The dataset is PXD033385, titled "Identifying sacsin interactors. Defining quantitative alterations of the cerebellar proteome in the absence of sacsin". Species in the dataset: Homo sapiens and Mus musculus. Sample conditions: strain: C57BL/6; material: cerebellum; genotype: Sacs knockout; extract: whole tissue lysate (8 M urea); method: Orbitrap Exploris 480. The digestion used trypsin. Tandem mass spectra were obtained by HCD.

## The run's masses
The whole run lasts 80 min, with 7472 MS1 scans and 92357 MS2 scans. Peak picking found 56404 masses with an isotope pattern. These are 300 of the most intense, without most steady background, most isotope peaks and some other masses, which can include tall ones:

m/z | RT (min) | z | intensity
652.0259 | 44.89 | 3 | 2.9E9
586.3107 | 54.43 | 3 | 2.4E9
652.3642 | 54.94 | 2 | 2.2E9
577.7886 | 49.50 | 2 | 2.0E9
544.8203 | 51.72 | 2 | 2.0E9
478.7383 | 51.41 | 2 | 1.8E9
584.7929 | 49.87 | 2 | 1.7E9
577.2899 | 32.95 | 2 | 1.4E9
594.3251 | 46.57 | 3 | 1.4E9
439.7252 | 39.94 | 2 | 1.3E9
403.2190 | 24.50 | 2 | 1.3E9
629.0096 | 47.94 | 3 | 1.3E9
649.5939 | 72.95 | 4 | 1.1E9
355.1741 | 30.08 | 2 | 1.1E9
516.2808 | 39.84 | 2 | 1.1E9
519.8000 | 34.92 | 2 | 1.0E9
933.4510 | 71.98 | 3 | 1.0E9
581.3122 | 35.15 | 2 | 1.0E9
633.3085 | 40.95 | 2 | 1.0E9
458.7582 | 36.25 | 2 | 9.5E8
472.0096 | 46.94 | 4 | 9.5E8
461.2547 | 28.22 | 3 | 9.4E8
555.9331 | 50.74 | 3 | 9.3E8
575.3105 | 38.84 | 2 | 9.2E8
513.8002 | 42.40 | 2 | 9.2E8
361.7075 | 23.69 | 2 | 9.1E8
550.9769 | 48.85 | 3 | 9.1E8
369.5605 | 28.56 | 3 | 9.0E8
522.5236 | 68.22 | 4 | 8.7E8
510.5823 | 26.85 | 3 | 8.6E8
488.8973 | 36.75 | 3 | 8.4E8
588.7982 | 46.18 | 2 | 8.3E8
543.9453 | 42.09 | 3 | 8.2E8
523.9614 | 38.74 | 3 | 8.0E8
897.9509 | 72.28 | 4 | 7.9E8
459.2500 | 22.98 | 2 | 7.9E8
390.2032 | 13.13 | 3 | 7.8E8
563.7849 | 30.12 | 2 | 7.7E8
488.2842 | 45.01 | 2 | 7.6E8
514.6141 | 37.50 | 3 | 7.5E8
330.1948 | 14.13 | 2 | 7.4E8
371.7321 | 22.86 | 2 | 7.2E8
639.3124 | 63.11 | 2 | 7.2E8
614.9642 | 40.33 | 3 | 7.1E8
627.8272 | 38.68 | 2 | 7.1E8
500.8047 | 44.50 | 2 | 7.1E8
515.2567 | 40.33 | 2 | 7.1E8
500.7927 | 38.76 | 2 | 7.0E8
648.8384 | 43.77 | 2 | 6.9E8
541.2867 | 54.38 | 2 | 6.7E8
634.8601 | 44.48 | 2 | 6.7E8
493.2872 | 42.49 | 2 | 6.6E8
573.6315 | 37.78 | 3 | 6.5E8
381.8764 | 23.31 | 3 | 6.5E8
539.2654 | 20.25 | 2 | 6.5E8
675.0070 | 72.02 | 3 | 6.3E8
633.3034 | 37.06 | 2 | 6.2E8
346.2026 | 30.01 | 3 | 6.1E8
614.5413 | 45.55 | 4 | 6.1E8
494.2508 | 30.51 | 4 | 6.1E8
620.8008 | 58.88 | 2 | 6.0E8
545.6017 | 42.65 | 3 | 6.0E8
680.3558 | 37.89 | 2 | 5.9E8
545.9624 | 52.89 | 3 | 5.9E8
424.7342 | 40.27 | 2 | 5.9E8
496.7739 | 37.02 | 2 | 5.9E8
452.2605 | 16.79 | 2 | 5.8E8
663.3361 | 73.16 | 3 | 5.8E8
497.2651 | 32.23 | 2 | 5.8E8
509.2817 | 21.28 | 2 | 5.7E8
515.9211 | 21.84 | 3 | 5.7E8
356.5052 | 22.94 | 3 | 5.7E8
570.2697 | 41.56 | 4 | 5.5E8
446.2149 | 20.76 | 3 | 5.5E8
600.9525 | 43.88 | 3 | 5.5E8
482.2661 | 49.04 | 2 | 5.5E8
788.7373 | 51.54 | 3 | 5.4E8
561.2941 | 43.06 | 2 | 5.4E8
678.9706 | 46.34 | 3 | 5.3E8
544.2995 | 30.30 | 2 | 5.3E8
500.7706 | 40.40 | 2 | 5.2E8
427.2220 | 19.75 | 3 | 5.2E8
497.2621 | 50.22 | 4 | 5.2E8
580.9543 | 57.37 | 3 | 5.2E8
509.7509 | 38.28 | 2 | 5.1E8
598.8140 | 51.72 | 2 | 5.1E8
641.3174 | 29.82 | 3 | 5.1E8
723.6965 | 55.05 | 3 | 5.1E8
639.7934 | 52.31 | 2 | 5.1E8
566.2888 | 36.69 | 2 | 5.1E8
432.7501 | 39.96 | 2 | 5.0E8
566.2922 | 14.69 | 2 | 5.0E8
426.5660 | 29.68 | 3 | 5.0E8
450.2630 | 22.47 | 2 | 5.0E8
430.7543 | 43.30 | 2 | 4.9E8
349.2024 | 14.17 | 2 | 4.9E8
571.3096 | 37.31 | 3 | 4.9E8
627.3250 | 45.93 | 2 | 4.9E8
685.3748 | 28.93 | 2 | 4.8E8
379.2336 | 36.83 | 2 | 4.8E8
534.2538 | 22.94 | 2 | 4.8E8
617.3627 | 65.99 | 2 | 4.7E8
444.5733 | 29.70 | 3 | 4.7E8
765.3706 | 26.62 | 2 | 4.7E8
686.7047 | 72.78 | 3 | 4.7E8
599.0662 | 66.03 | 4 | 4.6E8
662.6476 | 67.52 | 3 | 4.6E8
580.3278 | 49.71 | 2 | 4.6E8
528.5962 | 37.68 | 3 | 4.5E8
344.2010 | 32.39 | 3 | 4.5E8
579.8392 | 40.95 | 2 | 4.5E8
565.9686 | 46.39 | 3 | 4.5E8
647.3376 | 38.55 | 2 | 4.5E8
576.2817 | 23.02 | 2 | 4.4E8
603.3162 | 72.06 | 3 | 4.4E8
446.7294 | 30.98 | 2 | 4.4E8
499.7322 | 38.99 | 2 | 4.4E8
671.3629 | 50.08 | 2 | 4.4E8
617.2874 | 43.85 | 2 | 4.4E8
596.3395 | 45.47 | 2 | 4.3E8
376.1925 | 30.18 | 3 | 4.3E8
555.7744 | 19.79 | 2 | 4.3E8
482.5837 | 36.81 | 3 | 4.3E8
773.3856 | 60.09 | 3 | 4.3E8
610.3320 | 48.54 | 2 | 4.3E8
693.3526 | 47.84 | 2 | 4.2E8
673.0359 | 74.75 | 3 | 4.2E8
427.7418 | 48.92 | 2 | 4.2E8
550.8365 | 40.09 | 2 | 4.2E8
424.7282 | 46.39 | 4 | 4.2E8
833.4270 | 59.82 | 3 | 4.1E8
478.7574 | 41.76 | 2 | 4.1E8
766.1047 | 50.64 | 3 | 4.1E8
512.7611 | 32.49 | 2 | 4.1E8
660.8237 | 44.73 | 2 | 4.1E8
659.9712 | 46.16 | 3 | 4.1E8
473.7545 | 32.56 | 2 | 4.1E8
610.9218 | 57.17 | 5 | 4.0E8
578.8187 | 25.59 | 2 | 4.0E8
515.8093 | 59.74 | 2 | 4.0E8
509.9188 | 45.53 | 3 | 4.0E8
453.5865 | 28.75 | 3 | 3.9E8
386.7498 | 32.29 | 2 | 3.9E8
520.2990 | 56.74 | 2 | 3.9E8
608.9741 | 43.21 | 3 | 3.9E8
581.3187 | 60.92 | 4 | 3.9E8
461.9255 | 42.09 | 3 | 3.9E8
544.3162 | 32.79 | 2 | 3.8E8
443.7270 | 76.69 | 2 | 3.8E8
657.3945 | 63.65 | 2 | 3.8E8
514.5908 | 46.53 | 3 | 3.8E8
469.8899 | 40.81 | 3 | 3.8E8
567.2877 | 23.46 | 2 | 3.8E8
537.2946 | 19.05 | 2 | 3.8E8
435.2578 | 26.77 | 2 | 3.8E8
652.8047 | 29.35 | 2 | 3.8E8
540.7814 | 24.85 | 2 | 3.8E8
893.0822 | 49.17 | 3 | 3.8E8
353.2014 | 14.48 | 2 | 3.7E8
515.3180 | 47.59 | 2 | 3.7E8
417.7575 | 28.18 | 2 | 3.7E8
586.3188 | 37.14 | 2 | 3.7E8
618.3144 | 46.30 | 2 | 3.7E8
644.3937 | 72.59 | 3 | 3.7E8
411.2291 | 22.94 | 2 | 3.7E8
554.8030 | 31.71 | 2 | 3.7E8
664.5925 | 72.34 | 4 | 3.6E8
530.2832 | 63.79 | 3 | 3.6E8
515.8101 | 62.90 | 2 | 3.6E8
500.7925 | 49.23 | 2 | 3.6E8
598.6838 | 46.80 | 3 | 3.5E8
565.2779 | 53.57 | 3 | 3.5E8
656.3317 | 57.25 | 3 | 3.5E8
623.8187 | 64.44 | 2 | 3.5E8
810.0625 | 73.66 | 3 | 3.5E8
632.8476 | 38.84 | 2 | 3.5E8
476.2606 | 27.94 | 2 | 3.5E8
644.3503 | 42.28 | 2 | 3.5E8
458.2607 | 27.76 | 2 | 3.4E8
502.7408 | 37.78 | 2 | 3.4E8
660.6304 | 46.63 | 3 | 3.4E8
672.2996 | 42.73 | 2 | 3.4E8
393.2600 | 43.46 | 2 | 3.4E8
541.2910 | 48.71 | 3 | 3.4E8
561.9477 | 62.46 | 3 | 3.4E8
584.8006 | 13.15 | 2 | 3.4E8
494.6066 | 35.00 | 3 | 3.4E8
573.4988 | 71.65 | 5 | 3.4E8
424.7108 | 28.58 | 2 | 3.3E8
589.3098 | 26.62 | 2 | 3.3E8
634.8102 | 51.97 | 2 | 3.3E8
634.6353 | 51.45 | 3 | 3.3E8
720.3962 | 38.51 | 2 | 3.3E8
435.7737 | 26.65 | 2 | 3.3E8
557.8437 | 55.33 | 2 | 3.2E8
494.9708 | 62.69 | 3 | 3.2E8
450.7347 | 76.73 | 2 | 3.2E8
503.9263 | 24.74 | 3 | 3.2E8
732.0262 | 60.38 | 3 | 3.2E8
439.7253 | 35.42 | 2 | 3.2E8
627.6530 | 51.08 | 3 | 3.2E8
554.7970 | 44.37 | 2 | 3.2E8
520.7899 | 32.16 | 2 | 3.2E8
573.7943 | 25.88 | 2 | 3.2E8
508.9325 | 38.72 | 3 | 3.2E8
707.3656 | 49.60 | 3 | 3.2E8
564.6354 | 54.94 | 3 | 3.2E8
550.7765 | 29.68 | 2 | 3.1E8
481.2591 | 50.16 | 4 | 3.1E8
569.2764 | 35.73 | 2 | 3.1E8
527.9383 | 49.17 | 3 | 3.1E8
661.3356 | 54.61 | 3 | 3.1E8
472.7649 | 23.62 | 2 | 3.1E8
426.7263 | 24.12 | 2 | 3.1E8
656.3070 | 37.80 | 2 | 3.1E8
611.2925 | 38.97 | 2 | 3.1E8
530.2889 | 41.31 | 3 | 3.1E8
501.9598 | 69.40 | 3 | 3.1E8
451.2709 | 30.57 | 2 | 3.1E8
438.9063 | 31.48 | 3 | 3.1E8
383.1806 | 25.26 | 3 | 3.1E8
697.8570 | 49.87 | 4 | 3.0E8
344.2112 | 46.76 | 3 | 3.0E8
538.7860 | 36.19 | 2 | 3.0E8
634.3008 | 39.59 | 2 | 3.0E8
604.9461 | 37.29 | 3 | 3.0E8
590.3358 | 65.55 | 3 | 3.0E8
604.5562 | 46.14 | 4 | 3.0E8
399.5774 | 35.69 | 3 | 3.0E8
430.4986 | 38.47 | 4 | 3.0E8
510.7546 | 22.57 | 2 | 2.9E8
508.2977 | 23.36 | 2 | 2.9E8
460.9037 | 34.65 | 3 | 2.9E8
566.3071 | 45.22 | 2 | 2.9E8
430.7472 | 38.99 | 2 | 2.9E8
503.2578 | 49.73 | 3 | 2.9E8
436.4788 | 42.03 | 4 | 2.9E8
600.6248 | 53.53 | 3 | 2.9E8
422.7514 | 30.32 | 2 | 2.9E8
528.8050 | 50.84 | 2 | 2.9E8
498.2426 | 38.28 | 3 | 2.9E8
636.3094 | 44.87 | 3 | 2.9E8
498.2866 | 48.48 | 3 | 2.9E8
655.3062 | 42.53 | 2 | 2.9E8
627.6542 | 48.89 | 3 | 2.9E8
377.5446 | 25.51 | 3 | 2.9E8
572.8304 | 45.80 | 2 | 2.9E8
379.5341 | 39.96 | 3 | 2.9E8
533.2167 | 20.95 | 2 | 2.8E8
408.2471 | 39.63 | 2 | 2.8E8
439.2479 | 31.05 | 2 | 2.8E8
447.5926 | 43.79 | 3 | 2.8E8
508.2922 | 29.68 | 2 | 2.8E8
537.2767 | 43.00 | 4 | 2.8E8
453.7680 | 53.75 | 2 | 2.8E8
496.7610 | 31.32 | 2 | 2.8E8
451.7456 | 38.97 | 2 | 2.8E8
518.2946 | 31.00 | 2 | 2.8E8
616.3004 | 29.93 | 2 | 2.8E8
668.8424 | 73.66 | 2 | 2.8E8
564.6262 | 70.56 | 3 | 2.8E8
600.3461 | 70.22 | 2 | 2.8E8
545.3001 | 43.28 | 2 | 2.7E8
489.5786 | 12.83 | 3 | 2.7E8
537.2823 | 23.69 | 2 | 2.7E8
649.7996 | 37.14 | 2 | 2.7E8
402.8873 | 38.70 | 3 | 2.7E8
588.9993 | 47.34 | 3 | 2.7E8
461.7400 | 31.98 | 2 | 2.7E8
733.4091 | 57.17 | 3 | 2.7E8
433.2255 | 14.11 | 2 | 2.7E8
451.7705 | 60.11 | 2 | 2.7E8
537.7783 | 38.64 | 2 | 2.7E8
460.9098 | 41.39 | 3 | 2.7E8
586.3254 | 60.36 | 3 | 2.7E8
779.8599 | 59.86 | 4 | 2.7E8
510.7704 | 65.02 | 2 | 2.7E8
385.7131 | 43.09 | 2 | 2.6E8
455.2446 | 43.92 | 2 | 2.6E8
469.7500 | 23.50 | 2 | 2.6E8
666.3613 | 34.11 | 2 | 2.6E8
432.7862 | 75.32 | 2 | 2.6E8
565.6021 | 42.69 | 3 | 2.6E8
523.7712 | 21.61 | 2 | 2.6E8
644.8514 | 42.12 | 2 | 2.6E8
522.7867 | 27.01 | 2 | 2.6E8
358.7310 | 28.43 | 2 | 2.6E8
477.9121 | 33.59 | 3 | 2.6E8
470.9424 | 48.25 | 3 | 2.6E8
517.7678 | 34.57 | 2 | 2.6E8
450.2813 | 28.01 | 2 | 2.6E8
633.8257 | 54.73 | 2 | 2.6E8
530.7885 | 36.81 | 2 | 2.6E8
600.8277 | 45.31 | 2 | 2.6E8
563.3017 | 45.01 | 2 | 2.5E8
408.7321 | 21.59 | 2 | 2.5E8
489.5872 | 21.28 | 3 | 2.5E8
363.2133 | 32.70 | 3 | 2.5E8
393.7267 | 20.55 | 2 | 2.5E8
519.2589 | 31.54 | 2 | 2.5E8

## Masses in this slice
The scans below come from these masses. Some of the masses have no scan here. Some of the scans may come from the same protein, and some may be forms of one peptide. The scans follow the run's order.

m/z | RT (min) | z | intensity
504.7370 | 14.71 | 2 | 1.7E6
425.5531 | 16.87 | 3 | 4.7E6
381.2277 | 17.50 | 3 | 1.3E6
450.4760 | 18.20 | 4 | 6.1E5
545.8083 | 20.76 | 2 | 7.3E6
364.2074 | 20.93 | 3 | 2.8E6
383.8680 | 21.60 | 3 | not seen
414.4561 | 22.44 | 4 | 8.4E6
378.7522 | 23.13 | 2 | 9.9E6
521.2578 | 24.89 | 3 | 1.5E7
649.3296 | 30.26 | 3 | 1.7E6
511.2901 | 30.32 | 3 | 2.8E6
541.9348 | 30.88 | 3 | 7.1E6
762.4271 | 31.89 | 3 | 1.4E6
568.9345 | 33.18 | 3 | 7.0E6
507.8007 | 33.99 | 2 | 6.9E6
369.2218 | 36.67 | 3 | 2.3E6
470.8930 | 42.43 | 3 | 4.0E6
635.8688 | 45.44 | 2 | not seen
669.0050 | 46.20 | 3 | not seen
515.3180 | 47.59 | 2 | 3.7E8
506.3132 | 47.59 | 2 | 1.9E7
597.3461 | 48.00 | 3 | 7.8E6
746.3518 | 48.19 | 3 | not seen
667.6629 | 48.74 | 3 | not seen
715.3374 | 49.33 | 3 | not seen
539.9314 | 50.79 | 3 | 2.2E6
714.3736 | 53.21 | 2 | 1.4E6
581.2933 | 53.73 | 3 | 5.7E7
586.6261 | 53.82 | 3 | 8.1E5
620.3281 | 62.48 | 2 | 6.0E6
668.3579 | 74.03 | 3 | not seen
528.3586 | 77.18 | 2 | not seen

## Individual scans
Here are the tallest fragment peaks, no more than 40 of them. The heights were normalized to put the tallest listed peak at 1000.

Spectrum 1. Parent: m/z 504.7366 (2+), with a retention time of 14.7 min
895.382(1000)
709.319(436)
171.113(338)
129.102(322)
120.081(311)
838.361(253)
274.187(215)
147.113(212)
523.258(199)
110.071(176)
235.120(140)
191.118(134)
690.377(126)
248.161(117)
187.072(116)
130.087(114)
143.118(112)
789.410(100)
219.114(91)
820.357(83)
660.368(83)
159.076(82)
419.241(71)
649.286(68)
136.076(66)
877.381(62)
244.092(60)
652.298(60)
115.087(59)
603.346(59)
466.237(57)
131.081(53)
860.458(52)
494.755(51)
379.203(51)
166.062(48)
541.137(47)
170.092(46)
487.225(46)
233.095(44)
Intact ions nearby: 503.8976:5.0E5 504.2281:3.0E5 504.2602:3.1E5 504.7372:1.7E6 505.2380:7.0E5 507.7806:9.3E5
Match: LGEGEGSMTK, probability 99%
What each peak is: y1-H2O 129.102; y1-NH3 130.087; a2 143.118; y1 147.113; internal-GE-CO 159.076; b2 171.113; internal-GE 187.072; internal-MT 233.095; internal-GEG 244.092; y2 248.161; y3 379.203; y4 466.237; y5 523.258; y6 652.298; y7 709.319; y8-H2O 820.357; y8 838.361; y9-H2O 877.381; y9 895.382

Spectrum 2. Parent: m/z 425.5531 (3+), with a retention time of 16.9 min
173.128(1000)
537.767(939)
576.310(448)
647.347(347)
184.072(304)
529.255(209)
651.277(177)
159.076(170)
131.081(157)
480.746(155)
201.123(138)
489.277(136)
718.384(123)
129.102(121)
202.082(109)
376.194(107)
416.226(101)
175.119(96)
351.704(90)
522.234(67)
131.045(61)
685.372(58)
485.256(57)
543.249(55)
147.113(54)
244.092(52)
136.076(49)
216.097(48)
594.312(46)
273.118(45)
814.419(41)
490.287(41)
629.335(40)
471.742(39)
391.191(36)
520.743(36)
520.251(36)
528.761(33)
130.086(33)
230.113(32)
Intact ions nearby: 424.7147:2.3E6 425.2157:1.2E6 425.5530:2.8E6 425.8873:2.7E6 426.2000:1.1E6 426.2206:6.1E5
Match: SLNEESLGNRR, probability 99%
What each peak is: a2 173.128; y1 175.119; b2 201.123; internal-NE-CO 216.097; internal-NE 244.092; y6 2+ 351.704; y7 2+ 416.226; y8-H2O 2+ 471.742; y8 2+ 480.746; y4-NH3 485.256; y9-H2O 2+ 528.761; y9-NH3 2+ 529.255; y9 2+ 537.767; y10 2+ 594.312; y6-NH3 685.372; y7-NH3 814.419

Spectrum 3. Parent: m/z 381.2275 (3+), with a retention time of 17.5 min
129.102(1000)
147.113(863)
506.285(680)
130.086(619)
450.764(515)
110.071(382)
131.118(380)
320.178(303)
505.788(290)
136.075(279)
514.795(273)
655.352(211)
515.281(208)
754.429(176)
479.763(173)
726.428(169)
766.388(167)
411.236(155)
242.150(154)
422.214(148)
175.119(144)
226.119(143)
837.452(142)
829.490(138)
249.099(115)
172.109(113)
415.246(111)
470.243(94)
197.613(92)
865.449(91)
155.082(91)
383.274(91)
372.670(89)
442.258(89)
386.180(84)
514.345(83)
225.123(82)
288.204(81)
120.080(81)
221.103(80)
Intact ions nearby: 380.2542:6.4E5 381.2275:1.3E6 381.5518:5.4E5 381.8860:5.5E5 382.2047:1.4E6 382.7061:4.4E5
Match: LQASVRGPSVK, probability 90%
What each peak is: y1-H2O 129.102; y1-NH3 130.086; y1 147.113; internal-GP 155.082; b2-NH3 225.123; b2 242.150; y8 2+ 415.246; y9-NH3 2+ 442.258; y9 2+ 450.764; y10-H2O 2+ 505.788; y10-NH3 2+ 506.285; y10 2+ 514.795; y8 829.490

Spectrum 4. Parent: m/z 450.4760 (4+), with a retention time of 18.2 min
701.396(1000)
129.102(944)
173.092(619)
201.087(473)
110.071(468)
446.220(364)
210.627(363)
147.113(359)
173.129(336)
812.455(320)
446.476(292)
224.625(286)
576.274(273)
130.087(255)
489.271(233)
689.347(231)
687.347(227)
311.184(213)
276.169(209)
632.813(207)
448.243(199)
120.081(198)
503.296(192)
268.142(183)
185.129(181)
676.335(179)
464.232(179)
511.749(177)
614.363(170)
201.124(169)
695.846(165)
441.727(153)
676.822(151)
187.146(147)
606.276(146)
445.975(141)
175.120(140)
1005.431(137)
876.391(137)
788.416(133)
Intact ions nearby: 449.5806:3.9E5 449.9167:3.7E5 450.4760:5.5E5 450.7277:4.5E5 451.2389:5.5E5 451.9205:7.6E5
Match: RPGHSLEAEREQFDK, probability 99%
What each peak is: immonium H 110.071; immonium F 120.081; y1-H2O 129.102; y1-NH3 130.087; y1 147.113; b4 2+ 224.625; b5 2+ 268.142; b3 311.184; precursor-H2O 4+ 445.975; precursor-NH3 4+ 446.220; precursor-NH3 4+ M+1 446.476; b4 448.243; b12 3+ 464.232; y8 2+ 511.749; y9 2+ 576.274; y10 2+ 632.813; y11 2+ 676.335; b12 2+ 695.846

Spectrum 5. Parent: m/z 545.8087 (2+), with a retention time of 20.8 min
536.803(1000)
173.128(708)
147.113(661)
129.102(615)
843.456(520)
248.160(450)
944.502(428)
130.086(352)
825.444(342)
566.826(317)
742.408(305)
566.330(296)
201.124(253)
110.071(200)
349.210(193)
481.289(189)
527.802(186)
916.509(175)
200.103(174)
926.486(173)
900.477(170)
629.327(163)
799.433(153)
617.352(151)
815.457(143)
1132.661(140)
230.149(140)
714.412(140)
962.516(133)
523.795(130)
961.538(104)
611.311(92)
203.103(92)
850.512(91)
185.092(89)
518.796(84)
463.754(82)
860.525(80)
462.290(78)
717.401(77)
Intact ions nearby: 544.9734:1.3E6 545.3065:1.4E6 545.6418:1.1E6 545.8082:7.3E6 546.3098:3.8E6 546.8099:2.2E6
Match: ETIRELTTK, probability 99%
What each peak is: y1-H2O 129.102; y1-NH3 130.086; y1 147.113; a2 203.103; y2-H2O 230.149; y2 248.160; y3 349.210; y4 462.290; b8-H2O 2+ 463.754; y8 2+ 481.289; precursor-H2O 2+ 536.803; b5-H2O 611.311; b5 629.327; a6 714.412; b6 742.408; a7 815.457; b7-H2O 825.444; b7 843.456; y7 860.525; a8 916.509; b8-H2O 926.486; b8 944.502

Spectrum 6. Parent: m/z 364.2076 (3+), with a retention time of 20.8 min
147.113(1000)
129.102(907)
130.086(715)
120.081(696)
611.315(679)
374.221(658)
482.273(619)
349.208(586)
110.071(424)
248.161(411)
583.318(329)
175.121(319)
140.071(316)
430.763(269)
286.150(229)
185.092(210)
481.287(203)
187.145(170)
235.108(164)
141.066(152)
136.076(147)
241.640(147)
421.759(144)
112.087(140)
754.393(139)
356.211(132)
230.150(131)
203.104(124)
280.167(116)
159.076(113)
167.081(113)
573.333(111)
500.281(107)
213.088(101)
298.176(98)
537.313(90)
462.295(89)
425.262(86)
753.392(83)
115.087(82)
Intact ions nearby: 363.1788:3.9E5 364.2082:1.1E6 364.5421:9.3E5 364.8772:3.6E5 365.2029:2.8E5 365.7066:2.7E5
Same neutral mass as scan 5, in a different charge state and at about the same time. Recurring here: that scan's y1, y2, y3, y4 and y8 2+.
Match: ETIRELTTK, probability 99%
What each peak is: immonium R-NH3 112.087; y1-H2O 129.102; y1-NH3 130.086; y1 147.113; a2 203.104; b2-H2O 213.088; y2-H2O 230.150; b4-H2O 2+ 241.640; y2 248.161; internal-RE 286.150; y3 349.208; y6 2+ 374.221; y7-H2O 2+ 421.759; y7 2+ 430.763; y4 462.295; y8 2+ 481.287; b4-H2O 482.273; b4 500.281; b5-H2O 611.315

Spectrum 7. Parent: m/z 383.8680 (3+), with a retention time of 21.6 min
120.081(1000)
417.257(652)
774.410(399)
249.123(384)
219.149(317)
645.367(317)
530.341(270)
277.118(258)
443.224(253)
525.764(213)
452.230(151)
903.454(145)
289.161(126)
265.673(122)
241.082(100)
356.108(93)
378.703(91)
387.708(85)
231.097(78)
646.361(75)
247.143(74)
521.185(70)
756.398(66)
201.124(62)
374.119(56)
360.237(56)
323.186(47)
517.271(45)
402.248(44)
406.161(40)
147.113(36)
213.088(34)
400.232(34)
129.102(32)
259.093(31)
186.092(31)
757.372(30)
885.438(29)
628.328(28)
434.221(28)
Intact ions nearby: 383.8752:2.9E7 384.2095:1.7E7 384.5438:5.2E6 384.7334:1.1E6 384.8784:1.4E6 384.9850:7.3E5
Match: VFEEDIGGRK, probability 99%
What each peak is: immonium F 120.081; y1-H2O 129.102; y1 147.113; a2 219.149; internal-EE-CO 231.097; internal-EE-H2O 241.082; b2 247.143; internal-FE-CO 249.123; internal-EE 259.093; y5 2+ 265.673; internal-FE 277.118; y6 2+ 323.186; internal-EED-H2O 356.108; y3 360.237; internal-EED 374.119; y7-H2O 2+ 378.703; y7 2+ 387.708; y4-NH3 400.232; internal-FEE 406.161; y4 417.257; y8-H2O 2+ 443.224; y8 2+ 452.230; internal-FEED 521.185; y9 2+ 525.764; y5 530.341; y6 645.367; y7-H2O 756.398; y7 774.410; y8-H2O 885.438; y8 903.454

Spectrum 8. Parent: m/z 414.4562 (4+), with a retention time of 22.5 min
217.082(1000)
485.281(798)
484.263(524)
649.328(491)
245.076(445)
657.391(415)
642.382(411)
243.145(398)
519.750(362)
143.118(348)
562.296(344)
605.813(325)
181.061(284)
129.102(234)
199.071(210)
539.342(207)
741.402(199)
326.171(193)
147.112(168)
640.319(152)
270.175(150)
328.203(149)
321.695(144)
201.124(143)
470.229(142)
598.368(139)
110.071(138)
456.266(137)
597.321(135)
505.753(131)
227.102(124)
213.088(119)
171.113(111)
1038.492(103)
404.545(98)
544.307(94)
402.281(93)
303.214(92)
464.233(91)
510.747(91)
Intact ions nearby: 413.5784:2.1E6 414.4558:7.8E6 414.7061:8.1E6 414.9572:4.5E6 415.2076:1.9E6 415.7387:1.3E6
Match: IDESSLT(-h2o)GESDHVRK, probability 85%
What each peak is: immonium H 110.071; y1-H2O 129.102; y1 147.112; a2 201.124; y4 2+ 270.175; y2 303.214; y3 402.281; y8 2+ 464.233; y9 2+ 505.753; y4 539.342; y10 2+ 562.296; y11 2+ 605.813; y12-H2O 2+ 640.319; y12 2+ 649.328; y6 741.402

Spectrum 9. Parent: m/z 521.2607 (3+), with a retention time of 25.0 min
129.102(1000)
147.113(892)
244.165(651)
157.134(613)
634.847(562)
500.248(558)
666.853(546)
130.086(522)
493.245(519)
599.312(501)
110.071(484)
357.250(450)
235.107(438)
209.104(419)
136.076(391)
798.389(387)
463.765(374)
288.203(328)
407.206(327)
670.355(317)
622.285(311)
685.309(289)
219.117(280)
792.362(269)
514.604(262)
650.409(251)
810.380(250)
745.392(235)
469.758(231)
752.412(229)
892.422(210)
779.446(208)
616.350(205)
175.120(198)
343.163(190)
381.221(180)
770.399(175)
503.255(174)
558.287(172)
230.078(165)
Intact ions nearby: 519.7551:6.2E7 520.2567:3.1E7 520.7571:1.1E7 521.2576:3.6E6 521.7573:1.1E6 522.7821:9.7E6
Match: KQDGAVAM(ox)EMQPLK, probability 99%
What each peak is: y1-H2O 129.102; y1-NH3 130.086; y1 147.113; internal-DGAV 343.163; y3 357.250; b5 500.248; y10-H2O 2+ 558.287; b6 599.312; y5 616.350; b7 670.355; y6 745.392; y7 892.422

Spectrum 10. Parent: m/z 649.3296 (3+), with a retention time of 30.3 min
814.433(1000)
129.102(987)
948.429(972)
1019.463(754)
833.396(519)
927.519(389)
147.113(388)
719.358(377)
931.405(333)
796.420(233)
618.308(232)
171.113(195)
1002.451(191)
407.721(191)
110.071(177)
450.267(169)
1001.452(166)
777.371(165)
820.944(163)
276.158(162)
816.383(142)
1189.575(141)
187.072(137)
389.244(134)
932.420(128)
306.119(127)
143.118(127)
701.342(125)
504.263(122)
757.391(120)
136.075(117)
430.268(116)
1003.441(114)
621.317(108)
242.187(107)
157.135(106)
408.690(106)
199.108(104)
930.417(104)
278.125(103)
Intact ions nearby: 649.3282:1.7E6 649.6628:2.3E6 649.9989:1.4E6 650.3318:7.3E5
Match: LKTSPTEGLADNTNDLEK, probability 99%
What each peak is: y1-H2O 129.102; internal-GL-CO 143.118; y1 147.113; internal-GL 171.113; internal-EG 187.072; internal-PT 199.108; b2 242.187; y2 276.158; y3 389.244; b8 2+ 407.721; y7-NH3 2+ 408.690; b4 430.268; y4 504.263; y5 618.308; y6-H2O 701.342; y6 719.358; b8-H2O 796.420; b8 814.433; y7-NH3 816.383; y7 833.396; b9 927.519; y8-H2O 930.417; y8-NH3 931.405; y8 948.429; y9-H2O 1001.452; y9-NH3 1002.451; y9 1019.463; y11 1189.575

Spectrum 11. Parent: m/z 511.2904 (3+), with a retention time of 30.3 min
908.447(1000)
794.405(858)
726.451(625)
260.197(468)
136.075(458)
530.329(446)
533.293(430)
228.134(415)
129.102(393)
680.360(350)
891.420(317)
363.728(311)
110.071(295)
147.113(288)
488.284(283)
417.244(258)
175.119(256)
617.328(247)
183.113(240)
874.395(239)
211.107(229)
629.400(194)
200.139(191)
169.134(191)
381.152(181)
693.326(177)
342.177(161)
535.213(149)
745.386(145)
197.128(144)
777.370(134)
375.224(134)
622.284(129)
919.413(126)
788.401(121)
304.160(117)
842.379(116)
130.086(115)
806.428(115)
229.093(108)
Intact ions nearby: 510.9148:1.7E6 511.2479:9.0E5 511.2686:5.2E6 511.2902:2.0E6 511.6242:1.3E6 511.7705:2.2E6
Match: DQHPSKIPVIIER, probability 99%
What each peak is: immonium H 110.071; y1 175.119; y2 304.160; y6 2+ 363.728; b3 381.152; y3 417.244; y4 530.329; y5 629.400; b6 693.326; y6 726.451; b7-H2O 788.401
Apparently also in the isolation window: INNFSADIK (2+), giving y1 147.113; b2 228.134; y2 260.197; b3 342.177; y3 375.224; y5 533.293; y6 680.360; y7 794.405; y8 908.447

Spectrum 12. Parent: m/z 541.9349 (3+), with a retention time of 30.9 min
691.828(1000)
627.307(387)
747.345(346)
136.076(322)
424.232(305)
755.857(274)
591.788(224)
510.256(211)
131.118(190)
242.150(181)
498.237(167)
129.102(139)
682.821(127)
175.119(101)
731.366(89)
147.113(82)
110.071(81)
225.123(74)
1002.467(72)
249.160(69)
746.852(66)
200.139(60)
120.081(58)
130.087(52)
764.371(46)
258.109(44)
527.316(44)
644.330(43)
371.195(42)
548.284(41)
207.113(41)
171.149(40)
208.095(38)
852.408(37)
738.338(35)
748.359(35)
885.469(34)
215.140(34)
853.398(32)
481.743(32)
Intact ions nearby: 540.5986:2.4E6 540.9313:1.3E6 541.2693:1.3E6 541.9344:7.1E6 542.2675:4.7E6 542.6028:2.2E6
Match: IQEAYGDVSGLC(cam)RR, probability 99%
What each peak is: immonium Y 136.076; y1 175.119; b2-NH3 225.123; b2 242.150; internal-QE 258.109; b3 371.195; y7 2+ 424.232; y8 2+ 481.743; y9 2+ 510.256; y10 2+ 591.788; y11 2+ 627.307; y5-NH3 644.330; y12-H2O 2+ 682.821; y12 2+ 691.828; y6-NH3 731.366; y13-H2O 2+ 746.852; y13-NH3 2+ 747.345; y13 2+ 755.857

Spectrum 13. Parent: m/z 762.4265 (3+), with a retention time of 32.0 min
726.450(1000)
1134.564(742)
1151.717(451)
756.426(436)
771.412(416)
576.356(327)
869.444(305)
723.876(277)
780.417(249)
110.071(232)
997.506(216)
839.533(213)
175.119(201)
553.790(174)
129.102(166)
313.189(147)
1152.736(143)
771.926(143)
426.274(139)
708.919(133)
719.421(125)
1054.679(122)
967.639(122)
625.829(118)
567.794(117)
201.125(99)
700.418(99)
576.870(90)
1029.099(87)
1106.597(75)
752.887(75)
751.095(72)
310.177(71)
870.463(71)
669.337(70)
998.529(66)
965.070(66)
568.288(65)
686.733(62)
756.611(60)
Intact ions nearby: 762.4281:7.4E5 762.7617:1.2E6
Relative to scan 11, this peptide measures about 753.41 Da heavier. The peaks in common include scan 11's y1 and y6. Moved by the same mass: that scan's b3 to 1134.564 (b9 here).
Match: EVQQIRDQHPSKIPVIIER, probability 98%
What each peak is: immonium H 110.071; y1 175.119; a2 201.125; internal-PSK 313.189; internal-PSKI 426.274; b9 2+ 567.794; y10 2+ 576.356; y12 2+ 708.919; b12 2+ 723.876; y6 726.450; precursor-H2O 3+ 756.426; b13-H2O 2+ 771.412; b13 2+ 780.417; y7 839.533; b7 869.444; y8 967.639; b8 997.506; b9 1134.564; y10 1151.717

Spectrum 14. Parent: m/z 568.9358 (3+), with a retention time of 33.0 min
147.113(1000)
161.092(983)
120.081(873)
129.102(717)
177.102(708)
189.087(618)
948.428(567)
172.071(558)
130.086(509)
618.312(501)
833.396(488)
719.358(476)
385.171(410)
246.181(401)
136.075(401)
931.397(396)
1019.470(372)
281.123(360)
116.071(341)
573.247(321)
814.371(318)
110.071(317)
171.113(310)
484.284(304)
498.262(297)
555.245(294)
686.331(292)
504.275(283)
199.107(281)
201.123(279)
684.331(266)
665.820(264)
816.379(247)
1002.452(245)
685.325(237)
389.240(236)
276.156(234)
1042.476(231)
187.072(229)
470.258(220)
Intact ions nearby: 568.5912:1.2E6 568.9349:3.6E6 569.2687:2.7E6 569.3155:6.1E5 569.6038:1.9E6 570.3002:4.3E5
Against scan 10, this peptide measures about 241.18 Da lighter. Recurring here: scan 10's y2, y3, y4, y5, y6, y7, y8 and y9. Shifted by that mass: scan 10's b4 to 189.087 (b2 here), b8 to 573.247 (b6 here), b9 to 686.331 (b7 here).
Match: TSPTEGLADNTNDLEK, probability 99%
What each peak is: y1-H2O 129.102; y1-NH3 130.086; y1 147.113; a2 161.092; internal-GL 171.113; internal-EG 187.072; b2 189.087; internal-PT 199.107; y2 276.156; internal-PTEG 385.171; y3 389.240; y4 504.275; b6-H2O 555.245; b6 573.247; y5 618.312; b7 686.331; y6 719.358; y7-NH3 816.379; y7 833.396; y8-NH3 931.397; y8 948.428; y9-NH3 1002.452; y9 1019.470

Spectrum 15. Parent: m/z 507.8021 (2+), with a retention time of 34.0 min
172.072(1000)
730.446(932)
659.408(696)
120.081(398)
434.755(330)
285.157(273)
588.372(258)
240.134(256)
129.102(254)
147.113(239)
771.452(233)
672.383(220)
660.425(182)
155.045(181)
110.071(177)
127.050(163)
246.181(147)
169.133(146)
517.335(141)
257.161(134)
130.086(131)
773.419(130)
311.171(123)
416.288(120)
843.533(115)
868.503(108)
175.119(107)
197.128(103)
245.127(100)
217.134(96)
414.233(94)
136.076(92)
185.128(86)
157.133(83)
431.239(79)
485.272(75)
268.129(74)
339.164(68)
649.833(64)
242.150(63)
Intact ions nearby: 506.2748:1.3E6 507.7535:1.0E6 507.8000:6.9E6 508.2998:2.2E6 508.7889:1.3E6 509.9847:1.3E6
Match: GNIAAATGLVK, probability 99%
What each peak is: y1-H2O 129.102; y1-NH3 130.086; y1 147.113; b2-NH3 155.045; internal-IA-CO 157.133; b2 172.072; internal-IA 185.128; y2 246.181; a3 257.161; b3-NH3 268.129; b3 285.157; b4-NH3 339.164; y4 416.288; y5 517.335; y6 588.372; y7 659.408; y8 730.446; y9 843.533

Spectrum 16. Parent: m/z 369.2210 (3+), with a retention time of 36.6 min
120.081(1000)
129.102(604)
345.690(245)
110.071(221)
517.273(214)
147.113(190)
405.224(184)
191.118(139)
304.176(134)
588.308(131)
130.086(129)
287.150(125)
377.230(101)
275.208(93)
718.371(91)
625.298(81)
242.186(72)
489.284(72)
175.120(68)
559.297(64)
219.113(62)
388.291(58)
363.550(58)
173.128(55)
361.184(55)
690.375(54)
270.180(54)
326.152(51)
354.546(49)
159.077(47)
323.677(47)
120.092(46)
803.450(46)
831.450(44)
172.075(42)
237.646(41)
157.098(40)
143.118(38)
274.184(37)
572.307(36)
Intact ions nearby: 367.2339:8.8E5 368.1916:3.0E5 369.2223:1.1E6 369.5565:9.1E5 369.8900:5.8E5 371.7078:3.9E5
Match: FRTPS(-h2o)FLKK, probability 80%; FRT(-h2o)PSFLKK, probability 5%
Positional isomers that this scan does not fully resolve.
What each peak is, assuming the first: immonium F 120.081; y1-H2O 129.102; y1-NH3 130.086; y1 147.113; internal-LK 242.186; y2 275.208; b2-NH3 287.150; b2 304.176; precursor-NH3 3+ 363.550; a3 377.230; y3 388.291; b3 405.224; a6 690.375; b6 718.371; b7 831.450

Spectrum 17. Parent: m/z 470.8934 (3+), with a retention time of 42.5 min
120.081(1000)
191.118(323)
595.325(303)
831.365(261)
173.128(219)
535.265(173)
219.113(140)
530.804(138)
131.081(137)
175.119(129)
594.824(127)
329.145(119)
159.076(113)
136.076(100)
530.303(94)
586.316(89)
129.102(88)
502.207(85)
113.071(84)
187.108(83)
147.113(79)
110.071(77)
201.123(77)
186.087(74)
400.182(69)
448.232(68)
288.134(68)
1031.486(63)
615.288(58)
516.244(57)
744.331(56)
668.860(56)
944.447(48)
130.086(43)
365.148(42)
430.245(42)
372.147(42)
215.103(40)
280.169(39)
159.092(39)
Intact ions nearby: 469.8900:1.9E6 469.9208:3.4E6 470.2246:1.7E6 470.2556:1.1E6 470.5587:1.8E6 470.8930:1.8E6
Match: IQEAYGDVSGLCR, probability 80%
What each peak is: immonium Y 136.076; y1 175.119; y4 448.232; y5 535.265

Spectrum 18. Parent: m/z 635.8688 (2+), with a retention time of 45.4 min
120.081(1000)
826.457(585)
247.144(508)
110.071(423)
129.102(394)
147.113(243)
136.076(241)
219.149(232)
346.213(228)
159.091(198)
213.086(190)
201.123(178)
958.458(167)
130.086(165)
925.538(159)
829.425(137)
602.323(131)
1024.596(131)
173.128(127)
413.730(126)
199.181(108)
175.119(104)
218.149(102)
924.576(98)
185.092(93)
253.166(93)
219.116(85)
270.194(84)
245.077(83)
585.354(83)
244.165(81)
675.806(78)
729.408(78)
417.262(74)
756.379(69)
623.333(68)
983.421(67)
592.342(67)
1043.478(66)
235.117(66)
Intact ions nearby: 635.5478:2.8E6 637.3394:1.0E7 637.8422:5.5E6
Match: VFVVPHQFIGK, probability 99%
What each peak is: immonium H 110.071; immonium F 120.081; y1-H2O 129.102; y1-NH3 130.086; y1 147.113; a2 219.149; internal-PH 235.117; b2 247.144; b3 346.213; y7 2+ 413.730; y5 592.342; internal-PHQFI 623.333; y6 729.408; y7 826.457; y8 925.538; y9 1024.596

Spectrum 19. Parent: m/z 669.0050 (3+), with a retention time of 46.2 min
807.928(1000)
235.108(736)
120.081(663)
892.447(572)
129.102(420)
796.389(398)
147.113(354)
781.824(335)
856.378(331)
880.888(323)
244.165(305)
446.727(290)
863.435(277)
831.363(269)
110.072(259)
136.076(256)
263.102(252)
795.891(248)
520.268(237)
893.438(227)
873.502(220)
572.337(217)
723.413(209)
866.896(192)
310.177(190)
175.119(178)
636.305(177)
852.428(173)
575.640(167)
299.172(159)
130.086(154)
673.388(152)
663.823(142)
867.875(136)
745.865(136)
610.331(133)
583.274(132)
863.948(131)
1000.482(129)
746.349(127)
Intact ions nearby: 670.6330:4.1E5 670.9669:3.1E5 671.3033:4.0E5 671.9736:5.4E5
Match: DFQPVREQIPEDQLYK, probability 90%
What each peak is: immonium F 120.081; y1-H2O 129.102; y1-NH3 130.086; immonium Y 136.076; y1 147.113; a2 235.108; b2 263.102; y2 310.177; y7 2+ 446.727; internal-PEDQL 583.274; internal-PVREQ 610.331; internal-PVREQI 723.413; y13 2+ 807.928; y14-NH3 2+ 863.435; y7 892.447; b8 1000.482

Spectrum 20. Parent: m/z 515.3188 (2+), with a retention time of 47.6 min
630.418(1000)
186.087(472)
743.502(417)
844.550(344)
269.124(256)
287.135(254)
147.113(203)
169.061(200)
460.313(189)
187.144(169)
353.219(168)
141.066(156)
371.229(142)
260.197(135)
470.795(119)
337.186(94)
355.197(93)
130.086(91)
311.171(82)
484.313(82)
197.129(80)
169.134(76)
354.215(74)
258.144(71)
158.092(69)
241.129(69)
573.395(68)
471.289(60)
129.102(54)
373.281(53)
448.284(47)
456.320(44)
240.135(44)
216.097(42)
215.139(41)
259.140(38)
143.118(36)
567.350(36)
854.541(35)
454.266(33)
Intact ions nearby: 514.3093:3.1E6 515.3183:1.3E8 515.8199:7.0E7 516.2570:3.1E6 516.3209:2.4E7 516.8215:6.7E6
Match: ANTIGISLIK, probability 99%
What each peak is: y1-H2O 129.102; y1-NH3 130.086; y1 147.113; a2 158.092; b2-NH3 169.061; b2 186.087; internal-TI-CO 187.144; internal-TI-H2O 197.129; internal-TI 215.139; internal-NT 216.097; internal-GIS-H2O 240.135; internal-GIS 258.144; a3 259.140; y2 260.197; b3-H2O 269.124; b3 287.135; internal-IGIS 371.229; y3 373.281; y4 460.313; y9-H2O 2+ 470.795; y9-NH3 2+ 471.289; y5 573.395; y6 630.418; y7 743.502; y8 844.550

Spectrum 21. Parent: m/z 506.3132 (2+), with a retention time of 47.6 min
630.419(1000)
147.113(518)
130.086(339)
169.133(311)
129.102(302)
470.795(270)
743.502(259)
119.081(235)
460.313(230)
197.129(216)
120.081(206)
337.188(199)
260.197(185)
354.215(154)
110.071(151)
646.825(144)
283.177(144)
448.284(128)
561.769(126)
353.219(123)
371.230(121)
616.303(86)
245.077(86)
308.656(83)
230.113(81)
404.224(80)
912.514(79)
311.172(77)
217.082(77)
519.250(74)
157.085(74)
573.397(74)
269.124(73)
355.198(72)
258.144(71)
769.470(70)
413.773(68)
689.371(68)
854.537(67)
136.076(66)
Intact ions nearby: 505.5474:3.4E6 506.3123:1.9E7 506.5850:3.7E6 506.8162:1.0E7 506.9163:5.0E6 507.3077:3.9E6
Relative to scan 20, this peptide measures about 18.01 Da lighter. Shared peaks include that scan's y1, y2, y4, y5, y6 and y7. Moved by the same mass: scan 20's b3 to 269.124.
Match: ANT(-h2o)IGISLIK, probability 90%
What each peak is: y1-H2O 129.102; y1-NH3 130.086; y1 147.113; internal-T(-h2o)I-CO 169.133; internal-T(-h2o)I 197.129; internal-GIS 258.144; y2 260.197; b3 269.124; internal-NT(-h2o)I 311.172; internal-IGIS 371.230; y8 2+ 413.773; y4 460.313; y9 2+ 470.795; y5 573.397; y6 630.419; y7 743.502

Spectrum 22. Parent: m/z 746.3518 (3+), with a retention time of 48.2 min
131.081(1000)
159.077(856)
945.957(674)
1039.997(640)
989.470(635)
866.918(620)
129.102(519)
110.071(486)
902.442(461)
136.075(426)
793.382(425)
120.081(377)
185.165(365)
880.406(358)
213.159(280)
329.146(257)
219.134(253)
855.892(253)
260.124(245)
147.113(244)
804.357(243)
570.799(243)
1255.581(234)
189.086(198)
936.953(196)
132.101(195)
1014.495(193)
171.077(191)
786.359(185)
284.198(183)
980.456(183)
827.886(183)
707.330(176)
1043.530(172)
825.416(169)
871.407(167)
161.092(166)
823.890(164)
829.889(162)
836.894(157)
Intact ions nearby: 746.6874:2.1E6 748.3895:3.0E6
Match: SATSSAFSSRPGSPLHSMETSL, probability 99%
What each peak is: immonium H 110.071; immonium F 120.081; a2 131.081; y1 132.101; b2 159.077; internal-TS-CO 161.092; internal-TS-H2O 171.077; internal-TS 189.086; y2 219.134; b3 260.124; b4-H2O 329.146; y15 2+ 793.382; y7 804.357; y16 2+ 866.918; y17 2+ 902.442; y18-H2O 2+ 936.953; y18 2+ 945.957; y19-H2O 2+ 980.456; y19 2+ 989.470; y9 1014.495; y20 2+ 1039.997

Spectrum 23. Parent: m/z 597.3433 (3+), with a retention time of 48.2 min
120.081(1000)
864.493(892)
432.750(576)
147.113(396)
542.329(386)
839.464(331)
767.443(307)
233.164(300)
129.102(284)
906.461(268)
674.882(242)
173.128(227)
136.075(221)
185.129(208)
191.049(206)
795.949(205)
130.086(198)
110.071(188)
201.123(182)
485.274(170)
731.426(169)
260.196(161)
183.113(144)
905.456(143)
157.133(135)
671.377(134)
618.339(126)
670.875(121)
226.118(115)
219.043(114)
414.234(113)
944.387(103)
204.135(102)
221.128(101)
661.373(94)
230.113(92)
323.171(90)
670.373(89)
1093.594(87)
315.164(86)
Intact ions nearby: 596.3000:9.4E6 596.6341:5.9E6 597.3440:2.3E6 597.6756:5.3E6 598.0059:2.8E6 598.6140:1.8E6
Match: IAVSNIVTQPPQPGAIGK, probability 90%
What each peak is: y1-H2O 129.102; y1-NH3 130.086; y1 147.113; a2 157.133; b2 185.129; y2 204.135; internal-PGA 226.118; internal-SNI 315.164; internal-QPP 323.171; internal-VSNI 414.234; y9 2+ 432.750; b5 485.274; y6 542.329; y8 767.443; y9 864.493; y11 1093.594

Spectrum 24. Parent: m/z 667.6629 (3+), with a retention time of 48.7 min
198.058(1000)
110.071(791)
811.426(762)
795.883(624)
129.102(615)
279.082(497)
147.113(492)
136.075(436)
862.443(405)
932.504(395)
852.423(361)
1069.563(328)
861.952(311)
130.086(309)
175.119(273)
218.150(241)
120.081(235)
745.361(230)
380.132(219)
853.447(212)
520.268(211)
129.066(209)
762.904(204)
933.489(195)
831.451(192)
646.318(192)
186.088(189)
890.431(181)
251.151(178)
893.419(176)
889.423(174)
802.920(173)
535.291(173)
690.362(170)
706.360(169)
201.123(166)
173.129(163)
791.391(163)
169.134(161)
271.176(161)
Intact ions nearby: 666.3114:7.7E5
Match: MM(ox)TPINDLHTADSLNLAK, probability 65%; M(ox)MTPINDLHTADSLNLAK, probability 30%
Positional isomers that this scan does not fully resolve.
What each peak is, assuming the first: immonium H 110.071; y1-H2O 129.102; y1-NH3 130.086; y1 147.113; y2-NH3 201.123; y2 218.150; internal-LH 251.151; b2 279.082; b3 380.132; y10 2+ 535.291; y13 2+ 706.360; y14 2+ 762.904; y15-NH3 2+ 802.920; y15 2+ 811.426; y8 831.451; y16-NH3 2+ 853.447; y16 2+ 861.952; y9 932.504; y10 1069.563

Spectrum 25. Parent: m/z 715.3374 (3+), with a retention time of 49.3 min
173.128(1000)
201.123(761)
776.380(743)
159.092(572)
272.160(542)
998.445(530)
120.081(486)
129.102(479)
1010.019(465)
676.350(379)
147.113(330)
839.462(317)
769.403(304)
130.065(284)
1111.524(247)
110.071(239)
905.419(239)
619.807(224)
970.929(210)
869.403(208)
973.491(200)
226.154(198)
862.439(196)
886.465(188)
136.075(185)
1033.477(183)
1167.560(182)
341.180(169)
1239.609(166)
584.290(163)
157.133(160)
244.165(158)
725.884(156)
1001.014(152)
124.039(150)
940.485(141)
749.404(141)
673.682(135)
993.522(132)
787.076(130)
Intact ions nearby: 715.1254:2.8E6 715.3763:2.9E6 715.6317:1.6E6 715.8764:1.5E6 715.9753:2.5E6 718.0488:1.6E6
Match: VRPEEEEELQEPLMEMR, probability 90%
What each peak is: b2-NH3 2+ 120.081; y6 776.380; b7 869.403; y7 905.419; b8 998.445; y8 1033.477; b9 1111.524; b10 1239.609
Apparently also in the isolation window: SLAINPKDPPTWSVLAGHSHTVSDSIK (4+), giving y1 147.113; b2 201.123; b3 272.160; y7 749.404; b8 839.462; y8 886.465; y9 973.491

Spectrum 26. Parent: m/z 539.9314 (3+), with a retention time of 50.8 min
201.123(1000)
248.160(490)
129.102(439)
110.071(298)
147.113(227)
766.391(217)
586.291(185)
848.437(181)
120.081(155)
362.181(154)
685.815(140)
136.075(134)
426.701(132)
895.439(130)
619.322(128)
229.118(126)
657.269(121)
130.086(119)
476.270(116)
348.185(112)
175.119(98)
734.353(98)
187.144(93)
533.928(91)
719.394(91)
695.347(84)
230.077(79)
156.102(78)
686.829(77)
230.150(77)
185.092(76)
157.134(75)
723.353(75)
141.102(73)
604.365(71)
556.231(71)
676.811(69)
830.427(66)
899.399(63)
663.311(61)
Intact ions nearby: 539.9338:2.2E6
Match: not identified

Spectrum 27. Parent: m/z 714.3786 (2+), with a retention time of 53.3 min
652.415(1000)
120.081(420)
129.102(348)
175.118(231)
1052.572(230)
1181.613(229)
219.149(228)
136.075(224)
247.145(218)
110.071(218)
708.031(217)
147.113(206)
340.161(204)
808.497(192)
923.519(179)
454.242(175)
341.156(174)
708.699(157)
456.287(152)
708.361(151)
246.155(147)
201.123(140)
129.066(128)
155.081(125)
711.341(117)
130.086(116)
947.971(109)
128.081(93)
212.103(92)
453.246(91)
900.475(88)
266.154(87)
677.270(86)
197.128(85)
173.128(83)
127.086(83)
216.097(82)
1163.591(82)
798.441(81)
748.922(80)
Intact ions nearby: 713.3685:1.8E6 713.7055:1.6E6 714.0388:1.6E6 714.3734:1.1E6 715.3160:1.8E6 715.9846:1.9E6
Match: VFEEDGVPVPALR, probability 99%
What each peak is: immonium F 120.081; y1 175.118; internal-VP 197.128; a2 219.149; b2 247.145; y4 456.287; y6 652.415; b6 677.270; y8 808.497; y9 923.519; y10 1052.572; y11-H2O 1163.591; y11 1181.613

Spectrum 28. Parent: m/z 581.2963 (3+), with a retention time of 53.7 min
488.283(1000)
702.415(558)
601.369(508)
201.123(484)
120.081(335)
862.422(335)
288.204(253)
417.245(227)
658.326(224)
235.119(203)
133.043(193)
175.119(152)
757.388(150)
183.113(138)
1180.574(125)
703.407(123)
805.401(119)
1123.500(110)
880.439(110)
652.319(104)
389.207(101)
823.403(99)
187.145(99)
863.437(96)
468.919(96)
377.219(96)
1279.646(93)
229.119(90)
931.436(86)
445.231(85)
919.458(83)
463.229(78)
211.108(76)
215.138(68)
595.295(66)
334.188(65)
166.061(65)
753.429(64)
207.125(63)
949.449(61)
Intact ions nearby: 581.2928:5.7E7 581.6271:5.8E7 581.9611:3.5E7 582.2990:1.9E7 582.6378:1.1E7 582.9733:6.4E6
Match: EVPHVGGFGC(cam)TLAELR, probability 99%
What each peak is: immonium F 120.081; immonium C(cam) 133.043; y1 175.119; internal-TL-CO 187.145; a2 201.123; internal-PH-CO 207.125; b2-H2O 211.108; internal-TL 215.138; b2 229.119; internal-PH 235.119; y2 288.204; internal-VPH 334.188; y3 417.245; b4 463.229; y4 488.283; internal-PHVGGF 595.295; y5 601.369; b7-H2O 658.326; y6 702.415; y14 2+ 757.388; b8-H2O 805.401; b8 823.403; b9-H2O 862.422; b9 880.439; y8 919.458; b11-H2O 1123.500; y11 1180.574; y12 1279.646

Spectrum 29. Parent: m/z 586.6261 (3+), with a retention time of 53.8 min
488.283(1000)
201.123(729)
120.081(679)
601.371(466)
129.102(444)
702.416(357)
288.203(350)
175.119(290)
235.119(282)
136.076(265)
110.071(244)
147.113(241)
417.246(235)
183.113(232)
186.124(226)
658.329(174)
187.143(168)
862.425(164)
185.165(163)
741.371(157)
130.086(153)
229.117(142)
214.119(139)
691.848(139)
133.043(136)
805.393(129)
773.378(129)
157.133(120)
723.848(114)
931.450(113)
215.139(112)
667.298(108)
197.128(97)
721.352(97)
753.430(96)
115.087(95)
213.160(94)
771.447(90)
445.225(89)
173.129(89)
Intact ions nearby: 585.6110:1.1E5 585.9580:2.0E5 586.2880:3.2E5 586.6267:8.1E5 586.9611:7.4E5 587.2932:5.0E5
Match: unassigned

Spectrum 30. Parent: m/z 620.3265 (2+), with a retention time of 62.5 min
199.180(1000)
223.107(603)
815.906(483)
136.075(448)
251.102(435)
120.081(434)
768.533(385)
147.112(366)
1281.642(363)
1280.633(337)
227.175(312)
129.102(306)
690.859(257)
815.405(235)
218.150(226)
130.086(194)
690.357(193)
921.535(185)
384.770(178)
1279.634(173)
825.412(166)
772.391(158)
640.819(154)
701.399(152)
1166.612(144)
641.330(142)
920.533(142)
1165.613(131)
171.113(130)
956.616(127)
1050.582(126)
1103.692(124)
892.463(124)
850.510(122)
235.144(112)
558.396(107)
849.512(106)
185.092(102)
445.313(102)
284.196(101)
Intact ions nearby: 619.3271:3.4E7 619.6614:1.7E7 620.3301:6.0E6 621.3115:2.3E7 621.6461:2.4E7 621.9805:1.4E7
Match: LGLMEM(ox)IAFAK, probability 95%
What each peak is: immonium F 120.081; y1-H2O 129.102; y1-NH3 130.086; y1 147.112; b2 171.113; y2 218.150; b3 284.196; y7 825.412; y8-CH4SO 892.463

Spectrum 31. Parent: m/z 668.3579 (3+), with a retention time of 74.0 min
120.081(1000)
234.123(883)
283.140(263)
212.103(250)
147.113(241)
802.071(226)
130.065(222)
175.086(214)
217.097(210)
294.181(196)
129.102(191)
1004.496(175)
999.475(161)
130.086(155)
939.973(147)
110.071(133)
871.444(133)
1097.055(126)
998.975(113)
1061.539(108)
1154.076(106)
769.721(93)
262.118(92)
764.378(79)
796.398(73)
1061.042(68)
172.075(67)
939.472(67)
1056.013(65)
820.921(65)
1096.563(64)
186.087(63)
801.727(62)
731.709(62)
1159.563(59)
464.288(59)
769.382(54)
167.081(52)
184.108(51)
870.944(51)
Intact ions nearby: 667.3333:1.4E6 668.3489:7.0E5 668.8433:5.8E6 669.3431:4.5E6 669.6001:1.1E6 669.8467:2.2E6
Match: ANKKKPSM(ox)PNVSNDLSQK via the M+1 peak, probability 55%; ANKKKP(ox)SMPNVSNDLSQK via the M+1 peak, probability 5%; ANKKKPSMP(ox)NVSNDLSQK via the M+1 peak, probability 5%
Positional isomers that this scan does not fully resolve.
What each peak is, assuming the first: y1-H2O 129.102; y1-NH3 130.086; y1 147.113; b2 186.087; b14 2+ 764.378; b15 2+ 820.921; y9 1004.496

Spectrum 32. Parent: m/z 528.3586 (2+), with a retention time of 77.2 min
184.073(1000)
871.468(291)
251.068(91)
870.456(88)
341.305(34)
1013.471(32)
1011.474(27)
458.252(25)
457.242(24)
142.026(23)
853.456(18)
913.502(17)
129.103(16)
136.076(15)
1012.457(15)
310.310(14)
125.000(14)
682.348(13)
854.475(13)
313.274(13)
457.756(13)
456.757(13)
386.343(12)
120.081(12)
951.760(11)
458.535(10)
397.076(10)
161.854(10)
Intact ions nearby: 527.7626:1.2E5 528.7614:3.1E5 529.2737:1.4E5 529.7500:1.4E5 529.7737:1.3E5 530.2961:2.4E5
Match: not identified

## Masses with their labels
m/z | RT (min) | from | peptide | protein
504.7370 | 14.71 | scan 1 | LGEGEGSMTK | Snx6 (or a close relative)
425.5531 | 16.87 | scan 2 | SLNEESLGNRR | Eif4b
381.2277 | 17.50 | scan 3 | LQASVRGPSVK | Bcap31
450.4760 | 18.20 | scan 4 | RPGHSLEAEREQFDK | Hip1r
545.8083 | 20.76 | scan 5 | ETIRELTTK | Nptx1
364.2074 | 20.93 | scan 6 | ETIRELTTK | Nptx1
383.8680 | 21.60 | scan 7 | VFEEDIGGRK | Gpd1
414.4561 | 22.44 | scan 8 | IDESSLT(-h2o)GESDHVRK | Atp2b3
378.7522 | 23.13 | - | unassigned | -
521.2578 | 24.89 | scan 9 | KQDGAVAM(ox)EMQPLK | Atp2b3
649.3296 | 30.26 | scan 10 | LKTSPTEGLADNTNDLEK | Atp2b3
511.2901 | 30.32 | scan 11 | DQHPSKIPVIIER | Map1lc3a
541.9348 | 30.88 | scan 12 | IQEAYGDVSGLC(cam)RR | Atp2b3
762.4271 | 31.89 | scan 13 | EVQQIRDQHPSKIPVIIER | Map1lc3a
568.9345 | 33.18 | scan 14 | TSPTEGLADNTNDLEK | Atp2b3
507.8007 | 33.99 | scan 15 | GNIAAATGLVK | Sncb
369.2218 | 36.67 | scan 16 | FRTPS(-h2o)FLKK (site uncertain) | Add2 (or a close relative)
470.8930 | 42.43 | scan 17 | IQEAYGDVSGLCR (uncertain) | Atp2b3, if the peptide is right
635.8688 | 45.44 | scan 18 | VFVVPHQFIGK | Gpd1
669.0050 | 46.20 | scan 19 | DFQPVREQIPEDQLYK | Atp2b3
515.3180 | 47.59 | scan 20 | ANTIGISLIK | Gpd1
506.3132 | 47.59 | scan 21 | ANT(-h2o)IGISLIK | Gpd1
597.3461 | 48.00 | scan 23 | IAVSNIVTQPPQPGAIGK | Trappc8
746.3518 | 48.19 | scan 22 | SATSSAFSSRPGSPLHSMETSL | Atp2b3
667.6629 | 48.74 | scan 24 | MM(ox)TPINDLHTADSLNLAK (site uncertain) | Add2
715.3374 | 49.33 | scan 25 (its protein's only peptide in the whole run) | VRPEEEEELQEPLMEMR | Pigo (rests on one peptide)
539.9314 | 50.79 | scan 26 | unassigned | -
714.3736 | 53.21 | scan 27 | VFEEDGVPVPALR | Add2
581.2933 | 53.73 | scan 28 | EVPHVGGFGC(cam)TLAELR | Atp2b3
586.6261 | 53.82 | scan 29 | unassigned | -
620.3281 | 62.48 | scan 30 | LGLMEM(ox)IAFAK | Gpd1 (or a close relative)
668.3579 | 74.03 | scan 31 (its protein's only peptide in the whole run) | ANKKKPSM(ox)PNVSNDLSQK via the M+1 peak (uncertain) | Crebbp, if the peptide is right (rests on one peptide)
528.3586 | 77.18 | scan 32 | unassigned | -

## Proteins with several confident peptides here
- Scans 7, 18, 20, 21 and 30: 4 peptides of Glycerol-3-phosphate dehydrogenase [NAD(+)], cytoplasmic (Gpd1, P13707). These scans cover residues 40-49, 90-100, 111-120 and 230-240 of its 349 residues. 1 of the peptides could also come from a close relative.
- Scans 8, 9, 10, 12, 14, 19, 22 and 28: 8 peptides of Calcium-transporting ATPase (Atp2b3, Q0VF55). These scans cover residues 20-35, 49-80, 239-253, 322-335, 557-572 and 1199-1220 of its 1220 residues. Scan 17 may belong here too.
- Scans 11 and 13: 2 peptides of Microtubule-associated protein 1 light chain 3 alpha (Map1lc3a, Q91VR7). These scans cover residues 19-37 of its 121 residues.
- Scans 16, 24 and 27: 3 peptides of Beta-adducin (Add2, Q9QYB8). These scans cover residues 111-128, 408-420 and 708-716 of its 725 residues. 1 of the peptides could also come from a close relative.